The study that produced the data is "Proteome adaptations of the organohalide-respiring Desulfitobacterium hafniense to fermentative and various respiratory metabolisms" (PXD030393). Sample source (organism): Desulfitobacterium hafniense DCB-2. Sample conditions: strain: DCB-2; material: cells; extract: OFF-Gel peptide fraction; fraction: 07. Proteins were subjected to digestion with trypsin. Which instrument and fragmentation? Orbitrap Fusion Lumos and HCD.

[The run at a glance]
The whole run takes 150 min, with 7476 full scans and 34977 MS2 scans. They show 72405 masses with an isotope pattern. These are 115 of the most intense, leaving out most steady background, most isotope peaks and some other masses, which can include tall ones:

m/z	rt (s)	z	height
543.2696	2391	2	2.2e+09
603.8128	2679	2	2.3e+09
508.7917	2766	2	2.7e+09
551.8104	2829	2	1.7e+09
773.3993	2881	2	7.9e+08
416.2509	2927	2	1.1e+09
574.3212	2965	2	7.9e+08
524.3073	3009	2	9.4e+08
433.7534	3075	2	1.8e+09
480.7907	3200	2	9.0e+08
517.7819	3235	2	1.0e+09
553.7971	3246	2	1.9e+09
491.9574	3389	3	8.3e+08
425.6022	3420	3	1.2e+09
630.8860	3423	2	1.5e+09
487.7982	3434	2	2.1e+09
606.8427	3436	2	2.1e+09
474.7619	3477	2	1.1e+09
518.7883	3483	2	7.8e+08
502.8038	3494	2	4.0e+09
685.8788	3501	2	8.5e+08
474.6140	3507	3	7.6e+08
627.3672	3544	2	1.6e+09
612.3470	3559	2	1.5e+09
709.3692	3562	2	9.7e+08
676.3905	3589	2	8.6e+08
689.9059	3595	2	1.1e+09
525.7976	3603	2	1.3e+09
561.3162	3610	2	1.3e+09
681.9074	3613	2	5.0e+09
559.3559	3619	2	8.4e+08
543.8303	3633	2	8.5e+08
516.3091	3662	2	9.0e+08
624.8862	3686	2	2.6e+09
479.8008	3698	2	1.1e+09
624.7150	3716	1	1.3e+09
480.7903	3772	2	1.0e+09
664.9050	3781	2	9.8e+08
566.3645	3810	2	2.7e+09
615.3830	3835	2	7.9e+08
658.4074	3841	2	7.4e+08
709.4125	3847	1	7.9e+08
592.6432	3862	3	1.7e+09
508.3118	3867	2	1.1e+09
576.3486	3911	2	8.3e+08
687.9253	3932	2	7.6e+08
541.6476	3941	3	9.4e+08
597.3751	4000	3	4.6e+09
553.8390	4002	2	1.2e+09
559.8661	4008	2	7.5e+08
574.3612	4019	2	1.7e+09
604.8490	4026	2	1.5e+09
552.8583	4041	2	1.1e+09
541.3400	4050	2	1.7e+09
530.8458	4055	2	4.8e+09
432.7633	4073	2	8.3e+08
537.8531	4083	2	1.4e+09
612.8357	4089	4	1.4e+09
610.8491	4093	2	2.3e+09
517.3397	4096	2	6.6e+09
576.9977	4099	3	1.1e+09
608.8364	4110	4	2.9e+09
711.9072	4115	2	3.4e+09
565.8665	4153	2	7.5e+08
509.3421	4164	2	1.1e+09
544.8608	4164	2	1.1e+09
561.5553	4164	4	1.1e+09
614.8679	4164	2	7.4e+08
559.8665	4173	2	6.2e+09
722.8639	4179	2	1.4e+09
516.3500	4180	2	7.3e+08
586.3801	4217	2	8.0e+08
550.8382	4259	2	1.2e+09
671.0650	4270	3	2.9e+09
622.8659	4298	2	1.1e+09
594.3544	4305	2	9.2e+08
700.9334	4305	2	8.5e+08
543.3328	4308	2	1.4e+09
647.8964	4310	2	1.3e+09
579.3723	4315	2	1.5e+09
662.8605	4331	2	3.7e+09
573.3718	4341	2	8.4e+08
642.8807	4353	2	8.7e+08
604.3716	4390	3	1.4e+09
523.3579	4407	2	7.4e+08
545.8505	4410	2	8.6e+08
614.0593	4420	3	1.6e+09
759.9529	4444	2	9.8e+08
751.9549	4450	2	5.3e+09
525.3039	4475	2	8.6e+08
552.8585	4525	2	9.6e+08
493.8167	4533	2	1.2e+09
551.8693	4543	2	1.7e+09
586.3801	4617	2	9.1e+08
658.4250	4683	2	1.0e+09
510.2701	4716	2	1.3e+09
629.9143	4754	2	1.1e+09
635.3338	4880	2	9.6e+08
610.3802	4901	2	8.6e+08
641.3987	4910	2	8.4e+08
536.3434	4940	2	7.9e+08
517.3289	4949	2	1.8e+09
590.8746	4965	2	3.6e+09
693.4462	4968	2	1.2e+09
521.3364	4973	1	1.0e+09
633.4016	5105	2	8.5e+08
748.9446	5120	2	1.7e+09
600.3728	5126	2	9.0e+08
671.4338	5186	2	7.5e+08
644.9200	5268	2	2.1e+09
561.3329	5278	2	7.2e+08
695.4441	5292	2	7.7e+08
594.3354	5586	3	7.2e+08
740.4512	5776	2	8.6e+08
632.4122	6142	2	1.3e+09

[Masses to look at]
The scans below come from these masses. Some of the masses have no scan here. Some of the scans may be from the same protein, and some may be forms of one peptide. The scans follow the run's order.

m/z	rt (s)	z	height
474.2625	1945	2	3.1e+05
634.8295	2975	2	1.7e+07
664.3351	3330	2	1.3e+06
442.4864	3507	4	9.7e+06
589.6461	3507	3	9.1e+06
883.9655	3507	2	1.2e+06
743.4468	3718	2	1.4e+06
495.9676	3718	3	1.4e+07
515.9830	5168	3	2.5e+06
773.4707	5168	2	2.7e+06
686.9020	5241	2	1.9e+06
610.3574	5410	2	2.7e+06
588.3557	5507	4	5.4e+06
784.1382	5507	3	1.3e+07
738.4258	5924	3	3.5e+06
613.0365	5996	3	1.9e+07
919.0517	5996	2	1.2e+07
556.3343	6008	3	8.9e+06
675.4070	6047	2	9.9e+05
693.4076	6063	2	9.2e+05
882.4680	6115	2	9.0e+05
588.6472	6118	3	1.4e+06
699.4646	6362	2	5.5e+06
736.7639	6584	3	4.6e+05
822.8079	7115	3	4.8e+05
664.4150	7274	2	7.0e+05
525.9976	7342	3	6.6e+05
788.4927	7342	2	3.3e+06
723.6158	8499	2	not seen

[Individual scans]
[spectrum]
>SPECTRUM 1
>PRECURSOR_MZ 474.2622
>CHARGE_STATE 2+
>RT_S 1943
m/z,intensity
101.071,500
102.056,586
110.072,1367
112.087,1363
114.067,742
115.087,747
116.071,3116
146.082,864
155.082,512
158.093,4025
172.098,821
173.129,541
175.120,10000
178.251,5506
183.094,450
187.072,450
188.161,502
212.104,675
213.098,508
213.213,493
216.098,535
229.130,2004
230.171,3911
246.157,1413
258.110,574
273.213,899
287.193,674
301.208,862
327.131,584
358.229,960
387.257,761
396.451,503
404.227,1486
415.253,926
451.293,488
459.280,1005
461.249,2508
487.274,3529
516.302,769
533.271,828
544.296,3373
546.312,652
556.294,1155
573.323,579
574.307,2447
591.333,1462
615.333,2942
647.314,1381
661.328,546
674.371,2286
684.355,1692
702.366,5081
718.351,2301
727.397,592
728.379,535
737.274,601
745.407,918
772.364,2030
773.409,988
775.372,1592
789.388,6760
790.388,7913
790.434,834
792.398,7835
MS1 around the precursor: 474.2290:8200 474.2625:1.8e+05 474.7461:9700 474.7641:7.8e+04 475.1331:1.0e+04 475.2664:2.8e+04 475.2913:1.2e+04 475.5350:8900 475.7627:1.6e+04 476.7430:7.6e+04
Shortlist:
1) [+229.1629]-GQEASAR	firm
Ion assignments:
Q immonium 101.07
E immonium 102.06
R-17 immonium 112.09
y_1-17 158.09
y_1 175.12
y_2-17 229.13
cleaved tag 230.17
y_2 246.16
b_1 287.19
a_2 387.26
y_4 404.23
b_2 415.25
a_3 516.30
y_5 533.27
b_3 544.30
b_4 615.33
y_6 661.33
a_5 674.37
b_5-18 684.36
b_5 702.37
a_6 745.41
b_6 773.41

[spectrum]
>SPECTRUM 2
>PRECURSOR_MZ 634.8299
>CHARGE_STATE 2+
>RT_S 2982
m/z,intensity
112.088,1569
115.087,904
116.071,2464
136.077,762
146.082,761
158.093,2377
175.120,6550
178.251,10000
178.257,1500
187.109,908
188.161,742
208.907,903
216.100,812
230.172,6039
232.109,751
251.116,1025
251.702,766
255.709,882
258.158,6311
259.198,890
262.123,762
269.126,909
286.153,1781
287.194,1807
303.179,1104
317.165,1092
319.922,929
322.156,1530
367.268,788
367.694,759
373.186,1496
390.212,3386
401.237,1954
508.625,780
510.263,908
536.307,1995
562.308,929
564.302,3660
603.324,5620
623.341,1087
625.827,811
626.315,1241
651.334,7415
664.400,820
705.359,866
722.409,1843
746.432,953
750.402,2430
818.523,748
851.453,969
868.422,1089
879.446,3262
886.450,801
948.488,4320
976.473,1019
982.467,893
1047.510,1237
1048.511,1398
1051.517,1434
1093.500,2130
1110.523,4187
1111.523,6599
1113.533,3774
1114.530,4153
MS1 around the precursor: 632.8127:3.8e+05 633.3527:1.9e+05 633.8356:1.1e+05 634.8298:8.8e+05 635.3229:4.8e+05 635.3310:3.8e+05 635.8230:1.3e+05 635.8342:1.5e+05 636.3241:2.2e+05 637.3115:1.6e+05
Shortlist:
1) [+229.1629]-GNYSVESQR	firm
Ion assignments:
R-17 immonium 112.09
Y immonium 136.08
y_1-17 158.09
y_1 175.12
cleaved tag 230.17
a_1 259.20
y_2-17 286.15
b_1 287.19
y_2 303.18
y_3-17 373.19
y_3 390.21
b_2 401.24
a_3 536.31
b_3 564.30
a_4 623.34
prec-18(2+) 625.83
prec-17(2+) 626.32
b_4 651.33
y_6 705.36
a_5 722.41
b_5 750.40
a_6 851.45
y_7 868.42
b_6 879.45
y_8 982.47

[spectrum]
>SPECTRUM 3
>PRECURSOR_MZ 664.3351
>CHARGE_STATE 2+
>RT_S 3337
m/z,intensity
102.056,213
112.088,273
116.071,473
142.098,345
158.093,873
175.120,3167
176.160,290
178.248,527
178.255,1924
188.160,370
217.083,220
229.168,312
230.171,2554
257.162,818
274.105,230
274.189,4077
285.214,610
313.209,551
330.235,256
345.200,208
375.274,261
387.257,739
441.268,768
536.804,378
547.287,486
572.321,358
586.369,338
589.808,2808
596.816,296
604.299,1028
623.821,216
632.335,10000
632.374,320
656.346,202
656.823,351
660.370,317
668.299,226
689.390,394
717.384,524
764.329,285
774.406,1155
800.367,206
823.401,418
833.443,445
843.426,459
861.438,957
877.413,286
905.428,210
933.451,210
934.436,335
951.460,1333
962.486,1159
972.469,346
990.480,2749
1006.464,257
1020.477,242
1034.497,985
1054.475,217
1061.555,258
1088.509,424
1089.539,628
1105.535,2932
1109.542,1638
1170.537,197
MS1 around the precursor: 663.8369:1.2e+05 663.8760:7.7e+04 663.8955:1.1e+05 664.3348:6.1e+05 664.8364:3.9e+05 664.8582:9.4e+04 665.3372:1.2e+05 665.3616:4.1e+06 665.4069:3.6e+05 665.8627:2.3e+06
Shortlist:
1) [+229.1629]-M[+15.9949]QM[+31.9898]LGSEVR	good
Ion assignments:
E immonium 102.06
R-17 immonium 112.09
y_1-17 158.09
y_1 175.12
cleaved tag 230.17
y_2-17 257.16
int GSE 274.11
y_2 274.19
b_2-64 441.27
y_5 547.29
b_3-64 604.30
prec-64(2+) 632.34
y_6 660.37
b_3 668.30
b_4-64 717.38
b_5-64 774.41
y_7 823.40
b_6-64 861.44
y_8-18 933.45
y_8-17 934.44
y_8 951.46
b_7-64 990.48
b_7 1054.48

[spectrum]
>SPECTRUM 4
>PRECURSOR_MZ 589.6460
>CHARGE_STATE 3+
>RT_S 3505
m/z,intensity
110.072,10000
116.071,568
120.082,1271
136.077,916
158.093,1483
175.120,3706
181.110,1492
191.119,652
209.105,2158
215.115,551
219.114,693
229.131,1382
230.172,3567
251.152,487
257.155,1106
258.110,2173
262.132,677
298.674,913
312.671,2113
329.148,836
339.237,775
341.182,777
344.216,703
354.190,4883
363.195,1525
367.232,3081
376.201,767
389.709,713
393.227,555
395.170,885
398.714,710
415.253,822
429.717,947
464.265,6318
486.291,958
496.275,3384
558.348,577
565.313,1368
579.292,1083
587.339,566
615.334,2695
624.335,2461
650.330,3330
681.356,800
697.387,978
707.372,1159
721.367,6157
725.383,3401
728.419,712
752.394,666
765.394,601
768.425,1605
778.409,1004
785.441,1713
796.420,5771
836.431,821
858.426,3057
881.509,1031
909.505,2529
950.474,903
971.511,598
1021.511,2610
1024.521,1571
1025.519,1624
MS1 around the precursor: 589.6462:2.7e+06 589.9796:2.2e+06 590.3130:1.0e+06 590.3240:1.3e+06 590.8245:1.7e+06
Shortlist:
1) [+229.1629]-HEQTAIHAADAFAR	firm
Ion assignments:
H immonium 110.07
F immonium 120.08
y_1-17 158.09
y_1 175.12
int HA-28 181.11
int AF-28 191.12
int HA 209.11
int AF 219.11
y_2-17 229.13
cleaved tag 230.17
int IH 251.15
int EQ 258.11
b_3(2+) 312.67
int AADA 329.15
a_1 339.24
b_4-18(2+) 354.19
b_4(2+) 363.20
b_1 367.23
y_3-17 376.20
b_5-18(2+) 389.71
y_3 393.23
int HAAD 395.17
b_5(2+) 398.71
y_8(2+) 429.72
y_4 464.27
b_2 496.28
y_5 579.29
b_3 624.34
y_6 650.33
a_4 697.39
b_4-18 707.37
y_7 721.37
b_4 725.38
a_5 768.43
b_5-18 778.41
b_5 796.42
y_8 858.43
a_6 881.51
b_6 909.51
y_9 971.51
y_10-17 1025.52

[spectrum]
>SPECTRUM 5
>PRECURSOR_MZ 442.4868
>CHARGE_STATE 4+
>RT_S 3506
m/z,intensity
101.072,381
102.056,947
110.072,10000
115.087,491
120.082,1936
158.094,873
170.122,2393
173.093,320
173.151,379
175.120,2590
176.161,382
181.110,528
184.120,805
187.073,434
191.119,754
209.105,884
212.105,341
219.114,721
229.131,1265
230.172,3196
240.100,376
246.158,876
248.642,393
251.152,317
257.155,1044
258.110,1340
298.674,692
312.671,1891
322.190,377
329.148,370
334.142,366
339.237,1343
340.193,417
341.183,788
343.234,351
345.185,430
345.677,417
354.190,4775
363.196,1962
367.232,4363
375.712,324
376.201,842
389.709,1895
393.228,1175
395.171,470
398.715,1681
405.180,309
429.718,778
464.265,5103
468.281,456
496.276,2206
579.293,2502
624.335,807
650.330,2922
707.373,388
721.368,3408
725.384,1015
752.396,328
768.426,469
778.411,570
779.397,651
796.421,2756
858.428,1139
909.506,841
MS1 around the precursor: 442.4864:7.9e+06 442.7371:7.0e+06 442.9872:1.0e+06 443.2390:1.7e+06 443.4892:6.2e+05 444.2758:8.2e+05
The same neutral mass as scan 4, in a different charge state and at about the same time. The peaks in common include scan 4's y_1, y_3, y_4, y_5, y_6, y_7, y_8 and y_8(2+).
Shortlist:
1) [+229.1629]-HEQTAIHAADAFAR	firm
Ion assignments:
Q immonium 101.07
E immonium 102.06
H immonium 110.07
F immonium 120.08
y_1-17 158.09
int TA 173.09
y_1 175.12
int HA-28 181.11
b_1(2+) 184.12
int AD 187.07
int AF-28 191.12
int HA 209.11
int AF 219.11
y_2-17 229.13
cleaved tag 230.17
int EQ-18 240.10
y_2 246.16
b_2(2+) 248.64
int IH 251.15
int EQ 258.11
b_3(2+) 312.67
int AIH 322.19
int AADA 329.15
int DAF 334.14
a_1 339.24
b_4-18(2+) 354.19
b_4(2+) 363.20
b_1 367.23
y_3-17 376.20
b_5-18(2+) 389.71
y_3 393.23
int HAAD 395.17
b_5(2+) 398.72
int ADAF 405.18
y_8(2+) 429.72
y_4 464.27
a_2 468.28
b_2 496.28
y_5 579.29
b_3 624.34
y_6 650.33
b_4-18 707.37
y_7 721.37
b_4 725.38
a_5 768.43
b_5-18 778.41
b_5-17 779.40
b_5 796.42
y_8 858.43
b_6 909.51

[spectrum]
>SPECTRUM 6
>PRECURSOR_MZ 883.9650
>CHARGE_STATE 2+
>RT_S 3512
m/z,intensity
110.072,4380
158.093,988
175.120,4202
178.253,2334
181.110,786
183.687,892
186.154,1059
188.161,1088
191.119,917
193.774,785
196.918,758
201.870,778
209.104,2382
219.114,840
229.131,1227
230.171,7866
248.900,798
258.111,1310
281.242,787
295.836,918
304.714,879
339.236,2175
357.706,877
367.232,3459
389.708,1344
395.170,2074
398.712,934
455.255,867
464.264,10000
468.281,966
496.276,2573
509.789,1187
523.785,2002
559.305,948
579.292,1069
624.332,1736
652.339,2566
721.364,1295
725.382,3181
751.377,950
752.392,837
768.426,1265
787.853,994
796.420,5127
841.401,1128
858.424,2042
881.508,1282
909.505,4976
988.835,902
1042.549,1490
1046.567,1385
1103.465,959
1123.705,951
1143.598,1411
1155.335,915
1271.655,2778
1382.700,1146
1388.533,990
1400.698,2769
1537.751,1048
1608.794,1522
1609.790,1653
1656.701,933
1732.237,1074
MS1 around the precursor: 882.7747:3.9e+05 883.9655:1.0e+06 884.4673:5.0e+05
Same neutral mass as scan 4, at another charge and at about the same time. The peaks in common include scan 4's b_4, b_5, b_6, y_1, y_4, y_5, y_7 and y_8.
Shortlist:
1) [+229.1629]-HEQTAIHAADAFAR	firm
Ion assignments:
H immonium 110.07
y_1-17 158.09
y_1 175.12
int HA-28 181.11
int AF-28 191.12
int HA 209.10
int AF 219.11
y_2-17 229.13
cleaved tag 230.17
int EQ 258.11
a_1 339.24
b_1 367.23
int HAAD 395.17
y_4 464.26
a_2 468.28
b_2 496.28
b_7(2+) 523.79
b_8(2+) 559.31
y_5 579.29
b_3 624.33
b_10(2+) 652.34
y_7 721.36
b_4 725.38
b_12-18(2+) 752.39
a_5 768.43
b_5 796.42
y_8-17 841.40
y_8 858.42
a_6 881.51
b_6 909.51
y_10 1042.55
b_7 1046.57
y_11 1143.60
y_12 1271.66
y_13-18 1382.70
y_13 1400.70

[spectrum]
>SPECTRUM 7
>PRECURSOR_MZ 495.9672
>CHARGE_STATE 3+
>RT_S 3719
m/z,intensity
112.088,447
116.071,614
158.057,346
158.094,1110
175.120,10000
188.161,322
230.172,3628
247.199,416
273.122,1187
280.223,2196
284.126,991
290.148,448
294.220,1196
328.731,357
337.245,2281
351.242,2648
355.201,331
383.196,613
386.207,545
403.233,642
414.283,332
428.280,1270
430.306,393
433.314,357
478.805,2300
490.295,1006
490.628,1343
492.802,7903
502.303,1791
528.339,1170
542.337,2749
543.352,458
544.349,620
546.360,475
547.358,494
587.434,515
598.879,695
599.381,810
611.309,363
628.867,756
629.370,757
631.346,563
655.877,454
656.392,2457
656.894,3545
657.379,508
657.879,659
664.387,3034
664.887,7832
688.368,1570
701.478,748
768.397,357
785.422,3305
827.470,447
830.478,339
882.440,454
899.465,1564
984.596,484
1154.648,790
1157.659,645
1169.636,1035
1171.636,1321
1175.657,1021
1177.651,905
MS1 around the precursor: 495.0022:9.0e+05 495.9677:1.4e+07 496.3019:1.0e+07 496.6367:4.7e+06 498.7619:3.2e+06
Shortlist:
1) [+229.1629]-K[+229.1629]NPGEVLDR	firm
Ion assignments:
R-17 immonium 112.09
y_1-17 158.09
y_1 175.12
cleaved tag 230.17
y_2-17 273.12
int PGE 284.13
y_2 290.15
b_1(2+) 294.22
b_2(2+) 351.24
int PGEV 383.20
y_3-17 386.21
y_3 403.23
b_4(2+) 428.28
prec-17(3+) 490.30
prec-17(3+) M+1 490.63
b_5(2+) 492.80
y_4 502.30
b_6(2+) 542.34
b_1 587.43
b_7(2+) 598.88
b_7(2+) M+1 599.38
int PGEVLD 611.31
y_5 631.35
b_8(2+) 656.39
b_8(2+) M+1 656.89
y_6 688.37
b_2 701.48
y_7-17 768.40
y_7 785.42
y_8-17 882.44
y_8 899.47
b_5 984.60

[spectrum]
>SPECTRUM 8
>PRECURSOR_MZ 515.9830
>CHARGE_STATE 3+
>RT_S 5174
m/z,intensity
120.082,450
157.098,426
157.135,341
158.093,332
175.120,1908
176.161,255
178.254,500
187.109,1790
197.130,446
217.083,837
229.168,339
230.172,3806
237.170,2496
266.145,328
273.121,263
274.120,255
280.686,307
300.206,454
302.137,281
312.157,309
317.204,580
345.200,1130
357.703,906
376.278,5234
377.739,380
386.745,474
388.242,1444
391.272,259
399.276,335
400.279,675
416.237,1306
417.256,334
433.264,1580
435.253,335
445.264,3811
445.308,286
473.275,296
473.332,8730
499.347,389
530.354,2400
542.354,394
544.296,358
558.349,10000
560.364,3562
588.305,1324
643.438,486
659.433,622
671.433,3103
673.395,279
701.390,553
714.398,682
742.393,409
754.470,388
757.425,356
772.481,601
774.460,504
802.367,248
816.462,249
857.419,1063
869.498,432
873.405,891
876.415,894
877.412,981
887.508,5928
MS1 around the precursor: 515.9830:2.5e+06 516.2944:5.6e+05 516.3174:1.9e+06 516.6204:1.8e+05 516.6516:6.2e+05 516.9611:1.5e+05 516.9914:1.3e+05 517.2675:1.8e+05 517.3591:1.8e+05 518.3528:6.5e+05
Shortlist:
1) [+229.1629]-SAGLLTDVSPK[+229.1629]	firm
Ion assignments:
int VS 187.11
int TD 217.08
cleaved tag 230.17
y_2(2+) 237.17
y_3(2+) 280.69
int DVS 302.14
b_1 317.20
y_1 376.28
b_2 388.24
b_3 445.26
y_2 473.33
a_4 530.35
y_3-18 542.35
b_4 558.35
y_3 560.36
a_5 643.44
y_4 659.43
b_5 671.43
b_6-18 754.47
b_6 772.48
y_5 774.46
b_7-18 869.50
b_7 887.51

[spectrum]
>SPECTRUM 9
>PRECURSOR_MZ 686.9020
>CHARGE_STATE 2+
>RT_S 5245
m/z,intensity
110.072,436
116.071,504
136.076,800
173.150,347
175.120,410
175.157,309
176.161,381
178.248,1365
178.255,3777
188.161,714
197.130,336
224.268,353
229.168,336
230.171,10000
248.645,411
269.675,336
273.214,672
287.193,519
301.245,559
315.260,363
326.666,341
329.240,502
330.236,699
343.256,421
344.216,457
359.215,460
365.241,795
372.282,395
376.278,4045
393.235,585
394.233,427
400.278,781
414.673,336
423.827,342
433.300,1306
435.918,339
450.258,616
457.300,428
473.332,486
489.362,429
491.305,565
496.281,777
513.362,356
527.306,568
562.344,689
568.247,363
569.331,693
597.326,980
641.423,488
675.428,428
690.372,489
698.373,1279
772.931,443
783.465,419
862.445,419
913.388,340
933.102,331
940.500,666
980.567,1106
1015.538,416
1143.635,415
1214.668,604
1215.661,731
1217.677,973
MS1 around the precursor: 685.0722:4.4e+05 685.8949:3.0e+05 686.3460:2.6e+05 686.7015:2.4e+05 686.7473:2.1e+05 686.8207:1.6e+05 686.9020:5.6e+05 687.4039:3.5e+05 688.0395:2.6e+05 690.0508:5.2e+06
Shortlist:
1) [+229.1629]-YGFTLEGK[+229.1629]	firm
Ion assignments:
Y immonium 136.08
cleaved tag 230.17
a_1 365.24
y_1 376.28
b_1 393.24
y_2 433.30
b_2 450.26
y_3 562.34
a_3 569.33
b_3 597.33
y_4 675.43
b_4 698.37
b_6 940.50
y_7 980.57

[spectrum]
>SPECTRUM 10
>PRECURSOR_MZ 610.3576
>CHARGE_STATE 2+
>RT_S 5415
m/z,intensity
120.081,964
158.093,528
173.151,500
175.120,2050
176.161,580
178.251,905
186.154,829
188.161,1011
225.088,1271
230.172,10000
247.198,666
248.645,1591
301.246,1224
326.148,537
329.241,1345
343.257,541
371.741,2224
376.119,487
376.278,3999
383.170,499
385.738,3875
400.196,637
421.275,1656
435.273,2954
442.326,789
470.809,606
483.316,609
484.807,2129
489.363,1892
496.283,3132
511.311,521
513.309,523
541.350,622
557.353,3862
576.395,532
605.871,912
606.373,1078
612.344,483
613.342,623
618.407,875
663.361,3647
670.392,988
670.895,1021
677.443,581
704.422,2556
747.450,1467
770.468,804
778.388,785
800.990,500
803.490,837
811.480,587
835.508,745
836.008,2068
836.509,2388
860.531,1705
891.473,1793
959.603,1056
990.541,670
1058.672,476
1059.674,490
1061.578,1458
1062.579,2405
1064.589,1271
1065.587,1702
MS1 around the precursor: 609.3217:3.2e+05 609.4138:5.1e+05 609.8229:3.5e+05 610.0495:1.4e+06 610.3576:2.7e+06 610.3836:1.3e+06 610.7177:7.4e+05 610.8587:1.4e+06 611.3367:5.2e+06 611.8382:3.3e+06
Shortlist:
1) [+229.1629]-VLDFVGGQR	firm
Ion assignments:
F immonium 120.08
y_1-17 158.09
y_1 175.12
cleaved tag 230.17
a_1 301.25
b_1 329.24
y_4-17 400.20
b_2 442.33
b_3 557.35
y_6 663.36
b_4 704.42
y_7 778.39
b_5 803.49
y_8 891.47

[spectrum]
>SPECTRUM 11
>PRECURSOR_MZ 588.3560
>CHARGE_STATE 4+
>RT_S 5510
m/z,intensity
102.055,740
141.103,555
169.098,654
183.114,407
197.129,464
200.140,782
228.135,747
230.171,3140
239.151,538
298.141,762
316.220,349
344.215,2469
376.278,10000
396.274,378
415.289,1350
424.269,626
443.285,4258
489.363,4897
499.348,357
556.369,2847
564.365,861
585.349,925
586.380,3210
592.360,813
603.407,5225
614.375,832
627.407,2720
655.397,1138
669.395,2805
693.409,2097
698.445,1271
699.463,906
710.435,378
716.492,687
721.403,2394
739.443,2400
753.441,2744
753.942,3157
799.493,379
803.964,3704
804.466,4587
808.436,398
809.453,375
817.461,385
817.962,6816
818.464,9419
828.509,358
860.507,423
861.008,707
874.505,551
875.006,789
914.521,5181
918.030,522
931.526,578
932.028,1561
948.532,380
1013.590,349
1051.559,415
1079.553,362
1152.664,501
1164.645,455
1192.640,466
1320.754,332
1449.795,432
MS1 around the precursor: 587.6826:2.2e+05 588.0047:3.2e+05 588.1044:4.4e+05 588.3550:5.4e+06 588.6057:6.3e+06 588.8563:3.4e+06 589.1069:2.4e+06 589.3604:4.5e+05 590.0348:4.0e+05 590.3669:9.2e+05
Shortlist:
1) [+229.1629]-NVLAATDVRPAPAELNLK[+229.1629]	firm
Ion assignments:
E immonium 102.06
int PA-28 141.10
int PA 169.10
int LN-28 200.14
int LN 228.14
cleaved tag 230.17
int PAE 298.14
a_1 316.22
b_1 344.22
y_1 376.28
a_2 415.29
int VRPA 424.27
b_2 443.29
y_2 489.36
b_3 556.37
b_9(2+) 585.35
y_3-17 586.38
y_3 603.41
b_4 627.41
b_11(2+) 669.40
b_5 698.45
y_4-17 699.46
y_11-17(2+) 710.44
y_4 716.49
b_13(2+) 753.44
b_13(2+) M+1 753.94
b_6 799.49
b_14-17(2+) 809.45
b_14(2+) 817.96
b_14(2+) M+1 818.46
y_5-17 828.51
b_15(2+) 874.51
b_15(2+) M+1 875.01
b_7 914.52
b_16(2+) 931.53
b_8 1013.59
b_9-17 1152.66
b_11-17 1320.75

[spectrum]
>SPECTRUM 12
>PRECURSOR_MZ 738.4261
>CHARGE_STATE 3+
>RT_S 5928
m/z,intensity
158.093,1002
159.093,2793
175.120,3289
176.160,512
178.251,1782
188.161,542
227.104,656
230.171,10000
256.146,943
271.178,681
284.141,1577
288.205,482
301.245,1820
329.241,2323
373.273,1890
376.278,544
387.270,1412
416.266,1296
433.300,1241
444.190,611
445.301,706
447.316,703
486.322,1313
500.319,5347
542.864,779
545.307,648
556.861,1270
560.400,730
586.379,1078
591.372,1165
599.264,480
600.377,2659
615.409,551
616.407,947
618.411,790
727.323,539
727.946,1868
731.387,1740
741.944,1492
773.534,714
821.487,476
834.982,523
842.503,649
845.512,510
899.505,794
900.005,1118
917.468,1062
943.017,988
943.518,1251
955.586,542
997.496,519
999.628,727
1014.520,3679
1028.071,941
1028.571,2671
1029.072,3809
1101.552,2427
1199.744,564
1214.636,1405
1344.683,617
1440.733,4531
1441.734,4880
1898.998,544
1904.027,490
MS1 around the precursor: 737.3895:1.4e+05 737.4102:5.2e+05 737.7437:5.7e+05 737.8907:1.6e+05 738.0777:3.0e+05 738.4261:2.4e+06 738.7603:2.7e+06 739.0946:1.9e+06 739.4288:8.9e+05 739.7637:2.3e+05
Shortlist:
1) [+229.1629]-VSK[+229.1629]PEISPWWEQIR	firm
Ion assignments:
y_1-17 158.09
W immonium 159.09
y_1 175.12
int PE 227.10
cleaved tag 230.17
int PW-28 256.15
y_2-17 271.18
int PW 284.14
y_2 288.21
a_1 301.25
b_1 329.24
b_3(2+) 387.27
int WEQ 444.19
int SK[+229.1629] 445.30
b_5(2+) 500.32
y_4 545.31
b_6(2+) 556.86
b_7-18(2+) 591.37
int PWWE 599.26
b_7(2+) 600.38
int PWWEQ 727.32
y_5 731.39
b_9(2+) 741.94
b_3 773.53
b_10(2+) 834.98
b_11(2+) 899.51
b_11(2+) M+1 900.01
y_6 917.47
y_13(2+) 943.02
y_13(2+) M+1 943.52
y_7-17 997.50
b_5 999.63
y_7 1014.52
y_8 1101.55
b_7 1199.74
y_9 1214.64
y_11 1440.73
y_11 M+1 1441.73

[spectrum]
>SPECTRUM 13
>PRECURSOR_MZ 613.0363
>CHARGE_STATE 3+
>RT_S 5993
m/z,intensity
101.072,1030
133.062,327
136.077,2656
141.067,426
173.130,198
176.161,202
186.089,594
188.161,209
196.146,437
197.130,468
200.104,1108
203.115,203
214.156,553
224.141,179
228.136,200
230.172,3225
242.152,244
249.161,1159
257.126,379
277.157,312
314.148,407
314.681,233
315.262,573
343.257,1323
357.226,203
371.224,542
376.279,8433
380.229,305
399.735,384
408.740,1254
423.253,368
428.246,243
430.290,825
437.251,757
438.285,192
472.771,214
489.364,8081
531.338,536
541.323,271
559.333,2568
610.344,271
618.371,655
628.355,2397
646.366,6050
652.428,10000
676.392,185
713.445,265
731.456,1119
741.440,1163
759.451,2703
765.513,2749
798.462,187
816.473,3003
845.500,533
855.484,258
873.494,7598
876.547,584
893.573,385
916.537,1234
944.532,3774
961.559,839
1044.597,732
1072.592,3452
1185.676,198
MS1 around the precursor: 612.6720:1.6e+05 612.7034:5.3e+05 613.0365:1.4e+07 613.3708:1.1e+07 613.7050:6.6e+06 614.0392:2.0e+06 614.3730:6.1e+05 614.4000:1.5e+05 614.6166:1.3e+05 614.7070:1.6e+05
Shortlist:
1) [+229.1629]-LSESLGGAQIYLK[+229.1629]	firm
Ion assignments:
Q immonium 101.07
Y immonium 136.08
int GGA 186.09
int AQ 200.10
int QI-28 214.16
int LGG 228.14
cleaved tag 230.17
int QI 242.15
int IY-28 249.16
int GAQ 257.13
int IY 277.16
int GGAQ 314.15
a_1 315.26
b_1 343.26
y_1 376.28
b_2 430.29
y_2 489.36
a_3 531.34
b_3-18 541.32
b_3 559.33
a_4 618.37
b_4-18 628.36
b_4 646.37
y_3 652.43
a_5 731.46
b_5-18 741.44
b_5 759.45
y_4 765.51
b_6-18 798.46
b_6 816.47
a_7 845.50
b_7-18 855.48
b_7 873.49
y_5-17 876.55
y_5 893.57
a_8 916.54
b_8 944.53
a_9 1044.60
b_9 1072.59
b_10 1185.68

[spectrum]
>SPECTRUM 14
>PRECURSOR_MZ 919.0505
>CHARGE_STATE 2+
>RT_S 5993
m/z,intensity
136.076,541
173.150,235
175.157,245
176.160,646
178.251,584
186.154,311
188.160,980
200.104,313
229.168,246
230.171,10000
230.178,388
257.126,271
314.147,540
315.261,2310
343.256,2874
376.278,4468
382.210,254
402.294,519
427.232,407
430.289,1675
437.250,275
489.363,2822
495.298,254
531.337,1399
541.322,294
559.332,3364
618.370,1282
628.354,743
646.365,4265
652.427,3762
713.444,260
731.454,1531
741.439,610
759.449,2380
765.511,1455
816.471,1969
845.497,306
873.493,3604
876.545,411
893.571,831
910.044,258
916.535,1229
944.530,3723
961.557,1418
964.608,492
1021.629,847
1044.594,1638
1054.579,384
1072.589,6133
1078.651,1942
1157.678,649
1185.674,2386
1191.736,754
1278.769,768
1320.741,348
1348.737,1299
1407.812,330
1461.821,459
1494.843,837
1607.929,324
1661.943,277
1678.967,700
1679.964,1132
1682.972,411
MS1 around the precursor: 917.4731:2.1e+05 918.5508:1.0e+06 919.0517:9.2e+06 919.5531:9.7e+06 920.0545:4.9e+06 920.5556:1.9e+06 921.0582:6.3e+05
Same neutral mass as scan 13, in a different charge state and at about the same time. The peaks in common include that scan's b_8, b_9, b_10, y_1, y_2, y_3, y_4 and y_5.
Shortlist:
1) [+229.1629]-LSESLGGAQIYLK[+229.1629]	firm
Ion assignments:
Y immonium 136.08
int AQ 200.10
cleaved tag 230.17
int GAQ 257.13
int GGAQ 314.15
a_1 315.26
b_1 343.26
y_1 376.28
a_2 402.29
b_2 430.29
y_2 489.36
a_3 531.34
b_3-18 541.32
b_3 559.33
a_4 618.37
b_4-18 628.35
b_4 646.37
y_3 652.43
a_5 731.45
b_5-18 741.44
b_5 759.45
y_4 765.51
b_6 816.47
a_7 845.50
b_7 873.49
y_5-17 876.55
y_5 893.57
prec-18(2+) 910.04
a_8 916.54
b_8 944.53
y_6 964.61
y_7 1021.63
a_9 1044.59
b_9-18 1054.58
b_9 1072.59
y_8 1078.65
a_10 1157.68
b_10 1185.67
y_9 1191.74
y_10 1278.77
a_11 1320.74
b_11 1348.74
y_11 1407.81
b_12 1461.82
y_12 1494.84

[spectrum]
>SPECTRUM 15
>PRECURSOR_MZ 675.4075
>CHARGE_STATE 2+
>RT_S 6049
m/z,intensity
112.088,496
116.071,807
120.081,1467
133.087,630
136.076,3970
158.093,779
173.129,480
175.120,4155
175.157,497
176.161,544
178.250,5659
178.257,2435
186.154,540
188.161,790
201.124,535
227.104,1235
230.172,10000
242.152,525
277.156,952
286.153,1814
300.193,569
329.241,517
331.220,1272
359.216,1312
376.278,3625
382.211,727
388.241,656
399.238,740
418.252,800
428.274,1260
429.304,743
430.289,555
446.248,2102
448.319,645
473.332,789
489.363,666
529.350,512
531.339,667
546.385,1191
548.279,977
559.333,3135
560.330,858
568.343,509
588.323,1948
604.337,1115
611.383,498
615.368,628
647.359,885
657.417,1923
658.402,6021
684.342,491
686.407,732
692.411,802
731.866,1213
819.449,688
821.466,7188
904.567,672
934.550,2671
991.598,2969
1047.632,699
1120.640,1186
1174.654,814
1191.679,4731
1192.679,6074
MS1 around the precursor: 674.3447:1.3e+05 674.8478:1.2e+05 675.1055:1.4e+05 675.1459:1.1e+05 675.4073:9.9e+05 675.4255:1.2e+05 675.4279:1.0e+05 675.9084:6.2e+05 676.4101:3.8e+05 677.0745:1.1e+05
Shortlist:
1) [+229.1629]-ESLVYLLQR	firm
Ion assignments:
R-17 immonium 112.09
Y immonium 136.08
y_1-17 158.09
y_1 175.12
cleaved tag 230.17
y_2-17 286.15
int SLV 300.19
a_1 331.22
b_1 359.22
y_3-17 399.24
a_2 418.25
b_2 446.25
y_4 529.35
a_3 531.34
b_3 559.33
b_4 658.40
y_5 692.41
b_5 821.47
y_7 904.57
b_6 934.55
y_8 991.60
b_7 1047.63

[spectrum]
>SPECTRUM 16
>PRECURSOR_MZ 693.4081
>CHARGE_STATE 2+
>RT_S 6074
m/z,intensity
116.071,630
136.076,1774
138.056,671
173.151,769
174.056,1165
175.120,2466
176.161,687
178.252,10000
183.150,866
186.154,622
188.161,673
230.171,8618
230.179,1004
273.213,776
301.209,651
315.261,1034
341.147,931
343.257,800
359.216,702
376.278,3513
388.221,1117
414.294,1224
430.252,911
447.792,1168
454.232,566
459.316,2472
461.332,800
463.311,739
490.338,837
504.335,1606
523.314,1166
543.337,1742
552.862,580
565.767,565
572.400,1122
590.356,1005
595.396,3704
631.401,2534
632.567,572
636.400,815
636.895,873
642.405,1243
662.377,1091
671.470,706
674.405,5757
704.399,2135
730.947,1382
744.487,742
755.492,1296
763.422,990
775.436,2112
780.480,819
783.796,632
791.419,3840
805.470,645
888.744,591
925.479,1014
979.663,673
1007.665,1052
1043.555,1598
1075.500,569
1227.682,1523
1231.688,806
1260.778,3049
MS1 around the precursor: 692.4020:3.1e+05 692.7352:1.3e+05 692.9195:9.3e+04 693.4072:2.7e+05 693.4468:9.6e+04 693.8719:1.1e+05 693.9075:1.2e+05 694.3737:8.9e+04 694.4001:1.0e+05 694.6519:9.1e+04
Shortlist: unassigned

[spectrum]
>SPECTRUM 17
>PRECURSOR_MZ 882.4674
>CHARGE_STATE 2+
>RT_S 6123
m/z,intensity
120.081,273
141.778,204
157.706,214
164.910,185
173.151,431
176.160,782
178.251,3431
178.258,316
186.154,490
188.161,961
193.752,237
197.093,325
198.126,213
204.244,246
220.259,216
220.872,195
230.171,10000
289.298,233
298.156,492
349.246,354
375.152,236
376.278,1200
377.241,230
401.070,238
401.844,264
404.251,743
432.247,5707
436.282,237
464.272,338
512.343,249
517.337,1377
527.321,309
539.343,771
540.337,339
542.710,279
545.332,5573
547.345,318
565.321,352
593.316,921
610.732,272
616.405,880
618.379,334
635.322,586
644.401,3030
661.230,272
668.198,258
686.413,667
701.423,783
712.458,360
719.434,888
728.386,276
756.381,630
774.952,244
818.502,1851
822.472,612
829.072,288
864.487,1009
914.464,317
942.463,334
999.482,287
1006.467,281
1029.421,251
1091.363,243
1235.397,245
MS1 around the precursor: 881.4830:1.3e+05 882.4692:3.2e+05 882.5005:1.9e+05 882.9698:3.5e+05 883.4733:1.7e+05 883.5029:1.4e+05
Shortlist:
1) [+229.1629]-FSEYWGFAGNK[+229.1629]	good
Ion assignments:
F immonium 120.08
cleaved tag 230.17
a_1 349.25
y_1 376.28
b_1 377.24
a_2 436.28
b_2 464.27
y_3 547.35
a_3 565.32
b_3 593.32
y_4 618.38
a_4 728.39
b_4 756.38
y_6 822.47
a_5 914.46
b_5 942.46
b_6 999.48

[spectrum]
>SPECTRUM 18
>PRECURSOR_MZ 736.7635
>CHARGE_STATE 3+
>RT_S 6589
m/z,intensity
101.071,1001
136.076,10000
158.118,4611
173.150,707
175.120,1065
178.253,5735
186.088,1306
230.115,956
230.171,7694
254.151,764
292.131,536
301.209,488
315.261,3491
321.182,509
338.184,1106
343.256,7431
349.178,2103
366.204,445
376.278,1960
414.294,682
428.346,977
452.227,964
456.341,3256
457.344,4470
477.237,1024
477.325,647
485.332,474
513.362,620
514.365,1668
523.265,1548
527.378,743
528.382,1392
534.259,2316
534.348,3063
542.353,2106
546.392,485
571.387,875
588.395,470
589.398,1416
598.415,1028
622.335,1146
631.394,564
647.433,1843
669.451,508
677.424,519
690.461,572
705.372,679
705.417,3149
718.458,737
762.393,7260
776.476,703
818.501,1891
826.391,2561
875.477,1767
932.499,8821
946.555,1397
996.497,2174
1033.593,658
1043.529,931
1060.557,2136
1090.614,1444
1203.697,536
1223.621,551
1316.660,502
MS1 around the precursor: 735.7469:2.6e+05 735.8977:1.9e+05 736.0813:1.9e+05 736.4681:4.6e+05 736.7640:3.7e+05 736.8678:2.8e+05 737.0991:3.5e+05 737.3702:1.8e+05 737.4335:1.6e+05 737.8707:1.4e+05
Shortlist:
1) [+229.1629]-LAQYIQSGLTQEIGTK[+229.1629]	firm
Ion assignments:
Q immonium 101.07
Y immonium 136.08
cleaved tag 230.17
a_1 315.26
b_1 343.26
y_1 376.28
b_2 414.29
y_2 477.33
y_3 534.35
b_3 542.35
y_4 647.43
a_4 677.42
b_4 705.42
y_5 776.48
b_5 818.50
b_6 946.56
b_7 1033.59
b_8 1090.61
b_9 1203.70

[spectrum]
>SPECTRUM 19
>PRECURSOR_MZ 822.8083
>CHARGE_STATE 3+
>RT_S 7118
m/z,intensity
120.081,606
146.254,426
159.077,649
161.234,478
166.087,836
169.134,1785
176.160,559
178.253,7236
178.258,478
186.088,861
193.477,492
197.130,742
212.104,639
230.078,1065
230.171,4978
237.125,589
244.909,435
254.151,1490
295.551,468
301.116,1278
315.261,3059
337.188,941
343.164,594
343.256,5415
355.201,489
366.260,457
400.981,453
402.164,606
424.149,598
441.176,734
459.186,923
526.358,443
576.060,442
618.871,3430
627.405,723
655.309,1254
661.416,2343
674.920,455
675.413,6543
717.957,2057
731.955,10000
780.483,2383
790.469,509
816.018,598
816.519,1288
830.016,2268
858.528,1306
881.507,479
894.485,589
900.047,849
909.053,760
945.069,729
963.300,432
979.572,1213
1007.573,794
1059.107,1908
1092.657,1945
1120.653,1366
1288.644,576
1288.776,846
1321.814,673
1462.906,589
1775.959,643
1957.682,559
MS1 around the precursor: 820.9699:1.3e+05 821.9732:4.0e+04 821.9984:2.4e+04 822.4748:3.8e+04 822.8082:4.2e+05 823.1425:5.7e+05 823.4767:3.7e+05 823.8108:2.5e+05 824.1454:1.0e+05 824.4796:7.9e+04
Shortlist:
1) [+229.1629]-IPSSQRPALGILPVGTANDLAF	firm
Ion assignments:
F immonium 120.08
int GT 159.08
y_1 166.09
int PV-28 169.13
int AN 186.09
int PV 197.13
int ND 230.08
cleaved tag 230.17
y_2 237.13
int PVG 254.15
int AND 301.12
a_1 315.26
int NDL 343.16
b_1 343.26
int PVGT 355.20
int TAND 402.16
b_10(2+) 618.87
b_11(2+) 675.41
b_12(2+) 731.96
b_13(2+) 780.48
b_14(2+) 830.02
b_15(2+) 858.53
b_6-17 881.51
b_16-18(2+) 900.05
b_16(2+) 909.05
b_19(2+) 1059.11
b_12 1462.91

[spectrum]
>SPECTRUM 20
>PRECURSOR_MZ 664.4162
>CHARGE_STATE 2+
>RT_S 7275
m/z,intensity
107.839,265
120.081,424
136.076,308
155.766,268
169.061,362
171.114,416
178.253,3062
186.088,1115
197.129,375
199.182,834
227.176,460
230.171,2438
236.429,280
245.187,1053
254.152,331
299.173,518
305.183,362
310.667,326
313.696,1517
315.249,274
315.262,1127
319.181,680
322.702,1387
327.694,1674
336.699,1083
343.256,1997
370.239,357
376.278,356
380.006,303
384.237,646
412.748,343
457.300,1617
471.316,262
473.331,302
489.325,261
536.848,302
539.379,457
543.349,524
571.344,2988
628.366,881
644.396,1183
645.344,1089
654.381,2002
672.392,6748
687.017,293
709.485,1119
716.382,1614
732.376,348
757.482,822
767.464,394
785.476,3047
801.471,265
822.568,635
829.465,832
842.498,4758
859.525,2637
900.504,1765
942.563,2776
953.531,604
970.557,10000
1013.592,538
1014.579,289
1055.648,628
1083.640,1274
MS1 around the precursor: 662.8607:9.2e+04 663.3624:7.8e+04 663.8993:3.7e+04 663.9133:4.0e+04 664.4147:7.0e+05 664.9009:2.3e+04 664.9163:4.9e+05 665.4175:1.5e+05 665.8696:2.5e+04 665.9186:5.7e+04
Shortlist:
1) [+229.1629]-INNTLGQILL	firm
Ion assignments:
int LG 171.11
int GQ 186.09
y_2-18 227.18
cleaved tag 230.17
y_2 245.19
int LGQ 299.17
a_1 315.26
b_1 343.26
b_2 457.30
y_5 543.35
b_3 571.34
a_4 644.40
b_4-18 654.38
b_4 672.39
y_7 757.48
b_5-18 767.46
b_5 785.48
b_6 842.50
a_7 942.56
b_7-17 953.53
b_7 970.56
a_8 1055.65
b_8 1083.64

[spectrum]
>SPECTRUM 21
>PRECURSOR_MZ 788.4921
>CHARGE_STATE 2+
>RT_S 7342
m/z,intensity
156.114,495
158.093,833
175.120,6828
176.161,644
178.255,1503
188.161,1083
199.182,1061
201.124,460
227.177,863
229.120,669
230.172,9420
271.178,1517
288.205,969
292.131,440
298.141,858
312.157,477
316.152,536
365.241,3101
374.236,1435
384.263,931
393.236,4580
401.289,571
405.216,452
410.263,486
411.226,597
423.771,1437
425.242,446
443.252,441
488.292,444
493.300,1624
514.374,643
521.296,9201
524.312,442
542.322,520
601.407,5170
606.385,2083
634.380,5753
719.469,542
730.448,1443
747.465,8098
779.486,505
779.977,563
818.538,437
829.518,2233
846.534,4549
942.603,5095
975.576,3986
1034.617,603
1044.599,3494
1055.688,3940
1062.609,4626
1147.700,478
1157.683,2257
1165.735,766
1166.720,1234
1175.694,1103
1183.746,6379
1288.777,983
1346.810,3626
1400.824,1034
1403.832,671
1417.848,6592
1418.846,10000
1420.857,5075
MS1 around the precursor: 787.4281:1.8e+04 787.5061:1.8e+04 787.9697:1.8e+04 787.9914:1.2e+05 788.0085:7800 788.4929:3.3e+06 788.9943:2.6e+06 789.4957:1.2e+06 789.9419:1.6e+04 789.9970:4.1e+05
Shortlist:
1) [+229.1629]-YQILVESLLIR	firm
Ion assignments:
y_1-17 158.09
y_1 175.12
int IL-28 199.18
int SL 201.12
int IL 227.18
int VE 229.12
cleaved tag 230.17
y_2-17 271.18
y_2 288.21
int VES-18 298.14
int VES 316.15
a_1 365.24
y_3-17 384.26
b_1 393.24
y_3 401.29
int ESLL 443.25
a_2 493.30
y_4 514.37
b_2 521.30
y_5 601.41
a_3 606.39
b_3 634.38
a_4 719.47
y_6 730.45
b_4 747.47
prec-18(2+) 779.49
prec-17(2+) 779.98
a_5 818.54
y_7 829.52
b_5 846.53
y_8 942.60
b_6 975.58
a_7 1034.62
b_7-18 1044.60
y_9 1055.69
b_7 1062.61
a_8 1147.70
b_8-18 1157.68
y_10-18 1165.74
y_10-17 1166.72
b_8 1175.69
y_10 1183.75
b_9 1288.78

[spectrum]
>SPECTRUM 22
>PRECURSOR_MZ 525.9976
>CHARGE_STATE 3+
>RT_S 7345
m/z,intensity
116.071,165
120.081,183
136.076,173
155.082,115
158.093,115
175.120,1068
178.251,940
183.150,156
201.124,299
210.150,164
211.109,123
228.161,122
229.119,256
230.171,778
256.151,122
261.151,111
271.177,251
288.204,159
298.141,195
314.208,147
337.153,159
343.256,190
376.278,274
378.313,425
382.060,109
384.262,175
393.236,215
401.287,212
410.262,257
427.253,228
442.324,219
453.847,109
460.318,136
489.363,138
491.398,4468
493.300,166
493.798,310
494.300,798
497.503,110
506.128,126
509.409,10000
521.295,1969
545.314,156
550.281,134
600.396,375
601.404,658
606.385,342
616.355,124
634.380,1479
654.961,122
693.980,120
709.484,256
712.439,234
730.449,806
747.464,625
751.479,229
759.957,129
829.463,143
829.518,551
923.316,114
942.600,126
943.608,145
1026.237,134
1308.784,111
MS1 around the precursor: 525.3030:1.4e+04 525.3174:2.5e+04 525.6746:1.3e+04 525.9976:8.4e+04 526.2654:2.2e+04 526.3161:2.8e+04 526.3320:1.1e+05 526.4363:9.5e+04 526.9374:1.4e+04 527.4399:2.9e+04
The same neutral mass as scan 21, at another charge and at about the same time. Shared peaks include that scan's b_4, y_1, y_2, y_3, y_5, y_6, y_7 and y_8.
Shortlist:
1) [+229.1629]-YQILVESLLIR	firm
Ion assignments:
Y immonium 136.08
y_1-17 158.09
y_1 175.12
cleaved tag 230.17
y_2-17 271.18
y_2 288.20
int SLL 314.21
y_3-17 384.26
b_1 393.24
y_3 401.29
a_2 493.30
b_2 521.30
y_5 601.40
a_3 606.39
b_3 634.38
y_6-18 712.44
y_6 730.45
b_4 747.46
y_7 829.52
y_8 942.60
y_8 M+1 943.61

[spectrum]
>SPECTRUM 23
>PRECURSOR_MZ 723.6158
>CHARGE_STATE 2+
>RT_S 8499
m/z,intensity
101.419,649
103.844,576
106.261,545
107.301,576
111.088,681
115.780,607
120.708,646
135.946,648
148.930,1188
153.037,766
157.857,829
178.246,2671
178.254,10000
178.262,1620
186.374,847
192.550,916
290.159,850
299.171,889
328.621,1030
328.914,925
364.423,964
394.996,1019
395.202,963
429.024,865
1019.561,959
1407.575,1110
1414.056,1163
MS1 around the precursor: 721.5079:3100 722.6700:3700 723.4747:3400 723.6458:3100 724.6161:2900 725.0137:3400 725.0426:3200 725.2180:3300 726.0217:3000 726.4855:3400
Shortlist: unidentified

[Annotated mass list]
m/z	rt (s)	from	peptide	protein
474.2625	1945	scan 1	[+229.1629]-GQEASAR	DUF1573 domain-containing protein (B8G1T5)
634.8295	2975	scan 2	[+229.1629]-GNYSVESQR	Metal-dependent carboxypeptidase (B8FXJ3)
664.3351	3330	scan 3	[+229.1629]-M[+15.9949]QM[+31.9898]LGSEVR	trpB
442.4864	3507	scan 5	[+229.1629]-HEQTAIHAADAFAR	Acetolactate synthase (B8FU96)
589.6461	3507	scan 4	[+229.1629]-HEQTAIHAADAFAR	Acetolactate synthase (B8FU96)
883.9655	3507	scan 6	[+229.1629]-HEQTAIHAADAFAR	Acetolactate synthase (B8FU96)
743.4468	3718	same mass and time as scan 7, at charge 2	[+229.1629]-K[+229.1629]NPGEVLDR	Fimbrial assembly family protein (B8FQA5)
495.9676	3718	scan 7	[+229.1629]-K[+229.1629]NPGEVLDR	Fimbrial assembly family protein (B8FQA5)
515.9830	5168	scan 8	[+229.1629]-SAGLLTDVSPK[+229.1629]	Diacylglycerol kinase catalytic region (B8FTI7)
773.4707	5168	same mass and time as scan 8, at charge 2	[+229.1629]-SAGLLTDVSPK[+229.1629]	Diacylglycerol kinase catalytic region (B8FTI7)
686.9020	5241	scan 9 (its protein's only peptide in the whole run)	[+229.1629]-YGFTLEGK[+229.1629]	Sigma54 specific transcriptional regulator, Fis family (B8G009) (rests on one peptide)
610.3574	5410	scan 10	[+229.1629]-VLDFVGGQR	Fimbrial assembly family protein (B8FQA5)
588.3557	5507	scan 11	[+229.1629]-NVLAATDVRPAPAELNLK[+229.1629]	Acetolactate synthase (B8FU96)
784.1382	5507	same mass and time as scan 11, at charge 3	[+229.1629]-NVLAATDVRPAPAELNLK[+229.1629]	Acetolactate synthase (B8FU96)
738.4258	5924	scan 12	[+229.1629]-VSK[+229.1629]PEISPWWEQIR	Acetolactate synthase (B8FU96)
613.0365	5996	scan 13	[+229.1629]-LSESLGGAQIYLK[+229.1629]	trpB
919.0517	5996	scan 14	[+229.1629]-LSESLGGAQIYLK[+229.1629]	trpB
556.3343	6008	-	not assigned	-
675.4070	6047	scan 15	[+229.1629]-ESLVYLLQR	Metal-dependent carboxypeptidase (B8FXJ3)
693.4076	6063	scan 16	not assigned	-
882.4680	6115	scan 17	[+229.1629]-FSEYWGFAGNK[+229.1629]	Metal-dependent carboxypeptidase (B8FXJ3)
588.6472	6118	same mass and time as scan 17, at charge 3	[+229.1629]-FSEYWGFAGNK[+229.1629]	Metal-dependent carboxypeptidase (B8FXJ3)
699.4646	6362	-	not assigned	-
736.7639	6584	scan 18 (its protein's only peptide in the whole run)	[+229.1629]-LAQYIQSGLTQEIGTK[+229.1629]	Cell wall hydrolase/autolysin (B8FTC1) (rests on one peptide)
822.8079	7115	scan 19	[+229.1629]-IPSSQRPALGILPVGTANDLAF	Diacylglycerol kinase catalytic region (B8FTI7)
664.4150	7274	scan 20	[+229.1629]-INNTLGQILL	trpB
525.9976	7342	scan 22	[+229.1629]-YQILVESLLIR	DUF1573 domain-containing protein (B8G1T5)
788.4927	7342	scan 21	[+229.1629]-YQILVESLLIR	DUF1573 domain-containing protein (B8G1T5)
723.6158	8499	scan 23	not assigned	-

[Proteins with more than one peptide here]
- Scans 1, 21 and 22: 2 peptides of DUF1573 domain-containing protein (Dhaf_0391, B8G1T5). These scans cover residues 8-18 and 29-35 of its 130 residues.
- Scans 2, 15 and 17: 3 peptides of Metal-dependent carboxypeptidase (Dhaf_2889, B8FXJ3). These scans cover residues 144-154, 180-188 and 203-211 of its 502 residues.
- Scans 3, 13, 14 and 20: 3 peptides of Tryptophan synthase beta chain (trpB, B8FVH6). These scans cover residues 71-83, 95-104 and 156-164 of its 399 residues.
- Scans 4, 5, 6, 11 and 12: 3 peptides of Acetolactate synthase (Dhaf_2482, B8FU96). These scans cover residues 56-69, 170-187 and 340-353 of its 561 residues.
- Scans 7 and 10: 2 peptides of Fimbrial assembly family protein (Dhaf_3548, B8FQA5). These scans cover residues 92-109 of its 180 residues.
- Scans 8 and 19: 2 peptides of Diacylglycerol kinase catalytic region (Dhaf_2392, B8FTI7). These scans cover residues 80-101 and 139-149 of its 293 residues.